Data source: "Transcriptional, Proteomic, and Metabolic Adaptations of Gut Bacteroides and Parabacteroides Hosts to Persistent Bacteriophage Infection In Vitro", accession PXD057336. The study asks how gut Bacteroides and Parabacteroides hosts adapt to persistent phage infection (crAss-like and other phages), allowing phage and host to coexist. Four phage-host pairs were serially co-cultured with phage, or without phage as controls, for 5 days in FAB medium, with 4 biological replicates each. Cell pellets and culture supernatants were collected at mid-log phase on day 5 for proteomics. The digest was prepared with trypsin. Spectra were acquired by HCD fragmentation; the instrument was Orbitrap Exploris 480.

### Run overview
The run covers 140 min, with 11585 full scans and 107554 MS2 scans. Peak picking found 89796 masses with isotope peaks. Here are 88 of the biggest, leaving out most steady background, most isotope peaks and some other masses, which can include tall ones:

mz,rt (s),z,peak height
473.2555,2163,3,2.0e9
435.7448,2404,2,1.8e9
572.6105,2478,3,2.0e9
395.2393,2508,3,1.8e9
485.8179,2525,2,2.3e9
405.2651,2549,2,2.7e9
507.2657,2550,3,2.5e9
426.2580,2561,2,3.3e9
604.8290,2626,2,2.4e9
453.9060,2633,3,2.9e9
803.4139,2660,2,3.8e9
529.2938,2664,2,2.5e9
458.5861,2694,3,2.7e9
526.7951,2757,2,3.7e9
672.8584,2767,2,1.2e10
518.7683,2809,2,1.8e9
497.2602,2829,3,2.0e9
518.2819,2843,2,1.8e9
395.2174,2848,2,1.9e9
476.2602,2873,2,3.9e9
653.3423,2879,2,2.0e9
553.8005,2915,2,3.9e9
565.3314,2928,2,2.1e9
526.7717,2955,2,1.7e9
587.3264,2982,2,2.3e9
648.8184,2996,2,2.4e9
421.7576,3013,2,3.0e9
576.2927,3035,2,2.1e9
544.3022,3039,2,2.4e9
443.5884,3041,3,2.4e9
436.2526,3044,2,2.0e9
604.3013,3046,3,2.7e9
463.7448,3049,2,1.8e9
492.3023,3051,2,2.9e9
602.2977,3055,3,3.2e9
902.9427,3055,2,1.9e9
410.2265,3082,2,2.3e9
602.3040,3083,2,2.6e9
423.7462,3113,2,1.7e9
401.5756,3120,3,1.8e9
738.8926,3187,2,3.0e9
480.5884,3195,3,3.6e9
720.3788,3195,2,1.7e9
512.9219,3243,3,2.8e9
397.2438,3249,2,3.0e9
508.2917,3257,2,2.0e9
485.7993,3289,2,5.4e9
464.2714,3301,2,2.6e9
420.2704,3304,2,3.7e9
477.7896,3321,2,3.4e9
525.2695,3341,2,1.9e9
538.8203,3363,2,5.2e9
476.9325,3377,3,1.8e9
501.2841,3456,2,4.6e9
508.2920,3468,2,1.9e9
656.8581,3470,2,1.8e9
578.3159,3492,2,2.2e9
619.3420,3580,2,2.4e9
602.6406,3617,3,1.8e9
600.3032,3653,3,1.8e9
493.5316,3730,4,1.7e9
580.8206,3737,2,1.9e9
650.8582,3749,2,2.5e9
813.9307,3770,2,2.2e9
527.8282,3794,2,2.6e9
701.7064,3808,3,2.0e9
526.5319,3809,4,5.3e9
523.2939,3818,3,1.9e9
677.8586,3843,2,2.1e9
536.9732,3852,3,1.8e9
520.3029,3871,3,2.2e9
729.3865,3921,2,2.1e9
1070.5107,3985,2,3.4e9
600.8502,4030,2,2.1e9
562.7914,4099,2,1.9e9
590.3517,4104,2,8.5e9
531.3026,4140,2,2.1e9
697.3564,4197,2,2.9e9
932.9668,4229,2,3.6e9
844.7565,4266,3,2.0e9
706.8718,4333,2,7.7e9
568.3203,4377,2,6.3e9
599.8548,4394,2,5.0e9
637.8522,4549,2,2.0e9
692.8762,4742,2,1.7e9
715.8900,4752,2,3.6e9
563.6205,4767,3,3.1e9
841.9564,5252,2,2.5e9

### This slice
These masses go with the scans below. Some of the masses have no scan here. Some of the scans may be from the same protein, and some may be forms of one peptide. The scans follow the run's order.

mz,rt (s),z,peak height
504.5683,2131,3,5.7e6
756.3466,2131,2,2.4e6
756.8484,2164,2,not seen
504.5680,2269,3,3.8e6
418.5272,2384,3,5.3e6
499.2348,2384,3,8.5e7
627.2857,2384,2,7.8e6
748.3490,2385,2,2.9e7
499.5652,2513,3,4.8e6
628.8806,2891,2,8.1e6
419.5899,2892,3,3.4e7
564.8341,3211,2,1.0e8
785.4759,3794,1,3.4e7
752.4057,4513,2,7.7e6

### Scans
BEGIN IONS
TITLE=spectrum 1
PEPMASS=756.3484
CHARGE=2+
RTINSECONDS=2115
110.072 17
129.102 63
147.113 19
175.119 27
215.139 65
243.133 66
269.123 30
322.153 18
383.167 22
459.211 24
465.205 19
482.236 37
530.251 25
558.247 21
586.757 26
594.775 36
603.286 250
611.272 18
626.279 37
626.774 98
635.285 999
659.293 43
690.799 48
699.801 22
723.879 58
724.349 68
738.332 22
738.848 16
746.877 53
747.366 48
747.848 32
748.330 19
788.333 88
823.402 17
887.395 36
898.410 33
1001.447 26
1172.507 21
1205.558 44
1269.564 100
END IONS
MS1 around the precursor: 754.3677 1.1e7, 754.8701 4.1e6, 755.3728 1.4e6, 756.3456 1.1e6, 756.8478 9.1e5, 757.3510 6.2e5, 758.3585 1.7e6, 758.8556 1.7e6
Interpretation: IEPGNNVEEAHM(ox)R
Match probability: 0.99
Other possibilities: none
Protein: Dihydrofolate reductase (DWX27_14270, A0A412P7R9, Bacteroides intestinalis)
Fragment assignments: 175.119 y1, 322.153 y2, 459.211 y3, 530.251 y4, 659.293 y5, 788.333 y6, 887.395 y7, 1001.447 y8, 558.247 y9 2+, 1172.507 y10, 586.757 y10 2+, 1269.564 y11, 635.285 y11 2+, 699.801 y12 2+, 243.133 b2, 724.349 b7, 823.402 y7-CH4SO, 1205.558 y11-CH4SO, 603.286 y11-CH4SO 2+, 626.279 y11-H2O 2+, 626.774 y11-NH3 2+, 690.799 y12-H2O 2+, 215.139 a2, 269.123 int PGN, 383.167 int PGNN, 482.236 int PGNNV, 611.272 int PGNNVE, 110.072 H immonium

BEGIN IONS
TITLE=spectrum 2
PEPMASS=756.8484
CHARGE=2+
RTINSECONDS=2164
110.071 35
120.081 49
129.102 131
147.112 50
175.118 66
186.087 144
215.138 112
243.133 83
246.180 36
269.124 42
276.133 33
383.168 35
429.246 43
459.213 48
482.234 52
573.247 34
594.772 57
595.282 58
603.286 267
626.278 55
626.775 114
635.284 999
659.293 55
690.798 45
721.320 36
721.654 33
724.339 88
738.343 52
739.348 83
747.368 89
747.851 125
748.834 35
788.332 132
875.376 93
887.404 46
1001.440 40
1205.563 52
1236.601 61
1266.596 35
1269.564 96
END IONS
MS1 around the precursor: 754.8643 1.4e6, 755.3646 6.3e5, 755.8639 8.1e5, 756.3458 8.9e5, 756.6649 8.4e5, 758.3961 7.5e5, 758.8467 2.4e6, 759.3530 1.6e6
Interpretation: IEPGNNVEEAHM(ox)R selected as M+1
Match probability: 0.90
Other possibilities: none
Protein: Dihydrofolate reductase (DWX27_14270, A0A412P7R9, Bacteroides intestinalis)
Fragment assignments: 175.118 y1, 459.213 y3, 659.293 y5, 788.332 y6, 887.404 y7, 1001.440 y8, 1269.564 y11, 635.284 y11 2+, 243.133 b2, 724.339 y6-CH4SO, 1205.563 y11-CH4SO, 603.286 y11-CH4SO 2+, 626.278 y11-H2O 2+, 626.775 y11-NH3 2+, 690.798 y12-H2O 2+, 215.138 a2, 269.124 int PGN, 383.168 int PGNN, 482.234 int PGNNV, 110.071 H immonium

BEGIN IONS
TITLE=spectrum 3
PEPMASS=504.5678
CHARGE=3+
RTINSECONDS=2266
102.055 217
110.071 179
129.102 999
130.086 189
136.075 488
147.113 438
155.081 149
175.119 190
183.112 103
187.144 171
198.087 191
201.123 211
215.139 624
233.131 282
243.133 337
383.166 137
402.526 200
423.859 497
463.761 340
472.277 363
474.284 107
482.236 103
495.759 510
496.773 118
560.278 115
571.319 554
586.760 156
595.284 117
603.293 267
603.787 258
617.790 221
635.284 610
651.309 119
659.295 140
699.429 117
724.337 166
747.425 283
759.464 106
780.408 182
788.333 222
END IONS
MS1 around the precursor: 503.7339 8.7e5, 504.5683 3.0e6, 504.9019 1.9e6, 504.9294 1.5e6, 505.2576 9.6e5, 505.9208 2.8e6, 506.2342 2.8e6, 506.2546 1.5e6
Same neutral mass as scan 1, in a different charge state, but 3 min later. The peaks in common include that scan's b2, y1, y5, y6, y10 2+ and y11 2+.
Interpretation: IEPGNNVEEAHM(ox)R
Match probability: 0.90
Other possibilities: none
Protein: Dihydrofolate reductase (DWX27_14270, A0A412P7R9, Bacteroides intestinalis)
Fragment assignments: 175.119 y1, 659.295 y5, 788.333 y6, 586.760 y10 2+, 635.284 y11 2+, 423.859 y11 3+, 243.133 b2, 724.337 y6-CH4SO, 215.139 a2, 383.166 int PGNN, 482.236 int PGNNV, 102.055 E immonium, 110.071 H immonium

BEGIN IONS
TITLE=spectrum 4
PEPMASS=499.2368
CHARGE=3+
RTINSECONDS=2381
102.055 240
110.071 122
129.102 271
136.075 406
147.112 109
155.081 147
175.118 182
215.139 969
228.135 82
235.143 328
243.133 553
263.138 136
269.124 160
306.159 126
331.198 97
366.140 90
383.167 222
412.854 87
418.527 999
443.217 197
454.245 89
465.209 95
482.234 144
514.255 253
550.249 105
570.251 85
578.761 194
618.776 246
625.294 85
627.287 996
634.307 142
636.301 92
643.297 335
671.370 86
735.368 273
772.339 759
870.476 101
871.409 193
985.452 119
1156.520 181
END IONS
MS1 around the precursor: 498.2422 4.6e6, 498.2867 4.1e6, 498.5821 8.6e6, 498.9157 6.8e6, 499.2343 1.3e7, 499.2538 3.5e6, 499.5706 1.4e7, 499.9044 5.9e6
Compared with scan 3, the neutral mass is about 15.99 Da lighter. The peaks in common include that scan's b2 and y1. Moved by the same mass, divided by the ion's charge: scan 3's y5 to 643.297, y6 to 772.339, y10 2+ to 578.761, y11 2+ to 627.287, y11 3+ to 418.527.
Interpretation: IEPGNNVEEAHMR
Match probability: 0.99
Other possibilities: none
Protein: Dihydrofolate reductase (DWX27_14270, A0A412P7R9, Bacteroides intestinalis)
Fragment assignments: 175.118 y1, 306.159 y2, 443.217 y3, 514.255 y4, 643.297 y5, 772.339 y6, 871.409 y7, 985.452 y8, 550.249 y9 2+, 1156.520 y10, 578.761 y10 2+, 627.287 y11 2+, 418.527 y11 3+, 243.133 b2, 625.294 b6, 570.251 y10-NH3 2+, 618.776 y11-NH3 2+, 215.139 a2, 155.081 int PG, 269.124 int PGN, 383.167 int PGNN, 482.234 int PGNNV, 102.055 E immonium, 110.071 H immonium

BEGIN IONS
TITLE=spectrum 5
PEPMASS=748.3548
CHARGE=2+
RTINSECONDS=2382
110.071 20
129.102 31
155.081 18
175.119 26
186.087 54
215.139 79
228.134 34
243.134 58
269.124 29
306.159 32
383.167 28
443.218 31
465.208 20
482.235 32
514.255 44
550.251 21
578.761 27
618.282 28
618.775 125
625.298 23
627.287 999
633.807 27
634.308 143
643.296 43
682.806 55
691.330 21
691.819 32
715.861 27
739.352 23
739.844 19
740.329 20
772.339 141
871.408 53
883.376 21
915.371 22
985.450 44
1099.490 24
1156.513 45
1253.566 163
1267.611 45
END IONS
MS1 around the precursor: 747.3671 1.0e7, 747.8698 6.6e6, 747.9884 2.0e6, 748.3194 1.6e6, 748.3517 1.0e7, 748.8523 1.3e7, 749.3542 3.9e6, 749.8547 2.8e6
The same neutral mass as scan 4, in a different charge state and at about the same time. The peaks in common include scan 4's y5, y6, y7, y8, y9 2+, y10, y10 2+ and y11 2+.
Interpretation: IEPGNNVEEAHMR
Match probability: 0.99
Other possibilities: none
Protein: Dihydrofolate reductase (DWX27_14270, A0A412P7R9, Bacteroides intestinalis)
Fragment assignments: 175.119 y1, 306.159 y2, 443.218 y3, 514.255 y4, 643.296 y5, 772.339 y6, 871.408 y7, 985.450 y8, 1099.490 y9, 550.251 y9 2+, 1156.513 y10, 578.761 y10 2+, 1253.566 y11, 627.287 y11 2+, 243.134 b2, 625.298 b6, 618.282 y11-H2O 2+, 618.775 y11-NH3 2+, 682.806 y12-H2O 2+, 215.139 a2, 739.352 precursor-H2O 2+, 739.844 precursor-NH3 2+, 155.081 int PG, 269.124 int PGN, 383.167 int PGNN, 482.235 int PGNNV, 110.071 H immonium

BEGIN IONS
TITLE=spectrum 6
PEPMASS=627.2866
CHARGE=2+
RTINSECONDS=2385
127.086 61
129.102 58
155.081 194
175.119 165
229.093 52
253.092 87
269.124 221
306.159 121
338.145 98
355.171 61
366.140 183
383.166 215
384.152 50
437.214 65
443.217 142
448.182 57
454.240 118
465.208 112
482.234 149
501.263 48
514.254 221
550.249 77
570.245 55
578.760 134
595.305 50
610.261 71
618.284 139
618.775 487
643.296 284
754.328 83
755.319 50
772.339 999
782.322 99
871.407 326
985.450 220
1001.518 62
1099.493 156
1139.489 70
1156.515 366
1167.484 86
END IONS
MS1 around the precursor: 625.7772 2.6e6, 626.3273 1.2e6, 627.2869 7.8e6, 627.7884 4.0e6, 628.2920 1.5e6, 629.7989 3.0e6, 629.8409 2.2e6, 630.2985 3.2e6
Compared with scan 4, this peptide measures about 242.13 Da lighter. The two peak together, so the shorter may have broken off the longer in the ion source. Shared peaks include scan 4's y4, y5, y6, y7, y8, y9 2+, y10 and y10 2+. Moved by the same mass: scan 4's b6 to 383.166 (b4 here).
Interpretation: PGNNVEEAHMR
Match probability: 0.99
Other possibilities: none
Protein: Dihydrofolate reductase (DWX27_14270, A0A412P7R9, Bacteroides intestinalis)
Fragment assignments: 175.119 y1, 306.159 y2, 443.217 y3, 514.254 y4, 643.296 y5, 772.339 y6, 871.407 y7, 985.450 y8, 1099.493 y9, 550.249 y9 2+, 1156.515 y10, 578.760 y10 2+, 155.081 b2, 269.124 b3, 383.166 b4, 482.234 b5, 754.328 y6-H2O, 755.319 y6-NH3, 1139.489 y10-NH3, 570.245 y10-NH3 2+, 366.140 b4-NH3, 465.208 b5-NH3, 127.086 a2, 355.171 a4, 454.240 a5, 618.284 precursor-H2O 2+, 618.775 precursor-NH3 2+, 229.093 int NN, 338.145 int EAH

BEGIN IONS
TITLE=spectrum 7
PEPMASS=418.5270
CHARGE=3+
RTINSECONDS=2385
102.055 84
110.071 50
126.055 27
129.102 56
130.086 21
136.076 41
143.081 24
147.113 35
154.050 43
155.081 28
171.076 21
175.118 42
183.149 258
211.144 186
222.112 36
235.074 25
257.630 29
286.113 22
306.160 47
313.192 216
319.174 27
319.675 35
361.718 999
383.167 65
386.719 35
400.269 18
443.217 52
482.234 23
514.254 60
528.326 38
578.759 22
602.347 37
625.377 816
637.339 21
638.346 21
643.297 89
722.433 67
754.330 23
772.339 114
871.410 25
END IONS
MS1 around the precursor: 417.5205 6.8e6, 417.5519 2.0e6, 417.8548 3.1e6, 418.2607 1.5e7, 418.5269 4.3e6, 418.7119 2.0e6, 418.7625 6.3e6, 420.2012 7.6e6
Same neutral mass as scan 6, at another charge and at about the same time. The peaks in common include that scan's y1, y2, y3, y4, y5, y6, y7 and y10 2+.
Interpretation: PGNNVEEAHMR
Match probability: 0.99
Other possibilities: none
Protein: Dihydrofolate reductase (DWX27_14270, A0A412P7R9, Bacteroides intestinalis)
Fragment assignments: 175.118 y1, 306.160 y2, 443.217 y3, 222.112 y3 2+, 514.254 y4, 257.630 y4 2+, 643.297 y5, 772.339 y6, 871.410 y7, 578.759 y10 2+, 155.081 b2, 383.167 b4, 482.234 b5, 754.330 y6-H2O, 102.055 E immonium, 110.071 H immonium

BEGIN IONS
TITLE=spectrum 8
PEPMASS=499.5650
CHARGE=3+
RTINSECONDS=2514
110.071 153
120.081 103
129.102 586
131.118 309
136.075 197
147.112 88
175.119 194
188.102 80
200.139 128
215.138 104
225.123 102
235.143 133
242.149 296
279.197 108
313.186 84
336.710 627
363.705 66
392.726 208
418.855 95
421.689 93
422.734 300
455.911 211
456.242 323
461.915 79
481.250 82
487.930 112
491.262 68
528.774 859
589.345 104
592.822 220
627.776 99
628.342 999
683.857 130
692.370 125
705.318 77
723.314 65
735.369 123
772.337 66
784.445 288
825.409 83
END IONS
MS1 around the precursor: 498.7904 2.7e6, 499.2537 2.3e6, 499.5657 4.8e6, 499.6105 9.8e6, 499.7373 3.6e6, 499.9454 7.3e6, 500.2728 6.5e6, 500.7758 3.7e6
Interpretation: IEPGNDVEEAHMR
Match probability: 0.90
Other possibilities: none
Protein: Dihydrofolate reductase (DWX27_14270, A0A412P7R9, Bacteroides intestinalis) (or a close relative)
Fragment assignments: 175.119 y1, 772.337 y6, 627.776 y11 2+, 418.855 y11 3+, 225.123 b2-H2O, 215.138 a2, 110.071 H immonium

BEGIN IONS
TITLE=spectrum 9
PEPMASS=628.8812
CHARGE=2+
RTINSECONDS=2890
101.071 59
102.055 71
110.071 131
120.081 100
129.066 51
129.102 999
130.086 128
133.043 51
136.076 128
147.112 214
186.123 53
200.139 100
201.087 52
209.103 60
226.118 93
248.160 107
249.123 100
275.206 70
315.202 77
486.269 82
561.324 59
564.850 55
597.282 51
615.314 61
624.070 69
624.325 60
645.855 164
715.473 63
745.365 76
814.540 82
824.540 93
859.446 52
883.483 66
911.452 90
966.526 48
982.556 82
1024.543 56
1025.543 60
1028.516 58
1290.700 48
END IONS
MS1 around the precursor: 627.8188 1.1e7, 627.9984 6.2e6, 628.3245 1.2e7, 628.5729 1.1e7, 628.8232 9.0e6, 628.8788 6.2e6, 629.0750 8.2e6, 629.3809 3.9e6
Interpretation: GAADKVVELVKK
Match probability: 0.99
Other possibilities: none
Protein: Dihydrofolate reductase (DWX27_14270, A0A412P7R9, Bacteroides intestinalis)
Fragment assignments: 147.112 y1, 275.206 y2, 715.473 y6, 814.540 y7, 564.850 y10 2+, 129.066 b2, 883.483 b9, 982.556 b10, 129.102 y1-H2O, 130.086 y1-NH3, 624.325 b7-NH3, 101.071 a2, 102.055 E immonium

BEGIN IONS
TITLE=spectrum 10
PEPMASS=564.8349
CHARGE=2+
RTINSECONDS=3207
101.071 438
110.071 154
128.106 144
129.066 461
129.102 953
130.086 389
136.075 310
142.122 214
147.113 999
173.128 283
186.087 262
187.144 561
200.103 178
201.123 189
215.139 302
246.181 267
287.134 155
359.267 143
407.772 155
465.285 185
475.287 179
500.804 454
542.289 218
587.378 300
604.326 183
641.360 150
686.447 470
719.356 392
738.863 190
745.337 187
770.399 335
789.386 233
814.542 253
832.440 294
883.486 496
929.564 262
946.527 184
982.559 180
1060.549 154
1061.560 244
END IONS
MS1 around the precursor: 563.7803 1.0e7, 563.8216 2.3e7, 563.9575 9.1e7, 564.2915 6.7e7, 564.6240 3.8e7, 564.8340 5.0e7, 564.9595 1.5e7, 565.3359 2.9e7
Relative to scan 9, this peptide measures about 128.09 Da lighter. Recurring here: that scan's b2, b9, b10 and y1. Shifted by that mass, divided by the ion's charge: that scan's y6 to 587.378 (y5 here), y7 to 686.447 (y6 here), y10 2+ to 500.804 (y9 2+ here).
Interpretation: GAADKVVELVK
Match probability: 0.99
Other possibilities: none
Protein: Dihydrofolate reductase (DWX27_14270, A0A412P7R9, Bacteroides intestinalis)
Fragment assignments: 147.113 y1, 246.181 y2, 359.267 y3, 587.378 y5, 686.447 y6, 814.542 y7, 407.772 y7 2+, 929.564 y8, 465.285 y8 2+, 500.804 y9 2+, 129.066 b2, 200.103 b3, 542.289 b6, 641.360 b7, 770.399 b8, 883.486 b9, 982.559 b10, 129.102 y1-H2O, 130.086 y1-NH3, 101.071 a2
Likely also present: ITGQTEDLLDEAKEK, charge 3, m/z 563.95; its peaks: 215.139 b2, 475.287 y4, 604.326 y5, 719.356 y6, 745.337 b7, 832.440 y7, 1060.549 y9

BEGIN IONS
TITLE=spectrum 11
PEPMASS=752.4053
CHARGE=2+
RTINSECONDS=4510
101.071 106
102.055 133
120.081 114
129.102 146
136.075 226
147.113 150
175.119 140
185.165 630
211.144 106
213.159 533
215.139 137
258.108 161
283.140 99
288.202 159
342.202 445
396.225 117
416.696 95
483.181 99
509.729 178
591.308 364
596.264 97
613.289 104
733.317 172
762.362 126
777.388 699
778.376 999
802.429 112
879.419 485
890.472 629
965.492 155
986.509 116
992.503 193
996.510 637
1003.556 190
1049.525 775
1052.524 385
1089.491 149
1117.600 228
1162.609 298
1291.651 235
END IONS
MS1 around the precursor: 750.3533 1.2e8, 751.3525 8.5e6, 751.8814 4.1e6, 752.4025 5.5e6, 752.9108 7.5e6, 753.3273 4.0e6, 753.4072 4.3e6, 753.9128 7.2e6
Interpretation: LVELGLTPNADAYK
Match probability: 0.99
Other possibilities: none
Protein: Dihydrofolate reductase (DWX27_14270, A0A412P7R9, Bacteroides intestinalis)
Fragment assignments: 147.113 y1, 778.376 y7, 879.419 y8, 992.503 y9, 1049.525 y10, 1162.609 y11, 1291.651 y12, 213.159 b2, 342.202 b3, 129.102 y1-H2O, 185.165 a2, 215.139 int LT, 283.140 int PNA, 102.055 E immonium, 136.075 Y immonium
Likely also present: AGEQNLLWSSEIR, charge 2, m/z 751.88; its peaks: 175.119 y1, 258.108 b3, 288.202 y2, 591.308 y5, 613.289 b6, 777.388 y6, 890.472 y7, 1003.556 y8, 1117.600 y9

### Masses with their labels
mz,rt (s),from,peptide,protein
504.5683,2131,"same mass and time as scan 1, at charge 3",IEPGNNVEEAHM(ox)R,Dihydrofolate reductase (A0A412P7R9)
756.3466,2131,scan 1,IEPGNNVEEAHM(ox)R,Dihydrofolate reductase (A0A412P7R9)
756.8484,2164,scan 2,IEPGNNVEEAHM(ox)R selected as M+1,Dihydrofolate reductase (A0A412P7R9)
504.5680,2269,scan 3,IEPGNNVEEAHM(ox)R,Dihydrofolate reductase (A0A412P7R9)
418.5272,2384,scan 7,PGNNVEEAHMR,Dihydrofolate reductase (A0A412P7R9)
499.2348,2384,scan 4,IEPGNNVEEAHMR,Dihydrofolate reductase (A0A412P7R9)
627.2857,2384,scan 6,PGNNVEEAHMR,Dihydrofolate reductase (A0A412P7R9)
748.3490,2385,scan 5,IEPGNNVEEAHMR,Dihydrofolate reductase (A0A412P7R9)
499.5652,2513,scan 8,IEPGNDVEEAHMR,Dihydrofolate reductase (A0A412P7R9) (or a close relative)
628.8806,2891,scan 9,GAADKVVELVKK,Dihydrofolate reductase (A0A412P7R9)
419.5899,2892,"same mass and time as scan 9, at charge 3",GAADKVVELVKK,Dihydrofolate reductase (A0A412P7R9)
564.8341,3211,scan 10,GAADKVVELVK,Dihydrofolate reductase (A0A412P7R9)
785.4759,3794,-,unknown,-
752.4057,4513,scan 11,LVELGLTPNADAYK,Dihydrofolate reductase (A0A412P7R9)

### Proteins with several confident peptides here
- Scans 1, 2, 3, 4, 5, 6, 7, 8, 9, 10 and 11: 6 peptides of Dihydrofolate reductase (DWX27_14270, A0A412P7R9, Bacteroides intestinalis). These scans cover residues 498-511, 529-541 and 554-565 of its 681 residues. 1 of the peptides could also come from a close relative.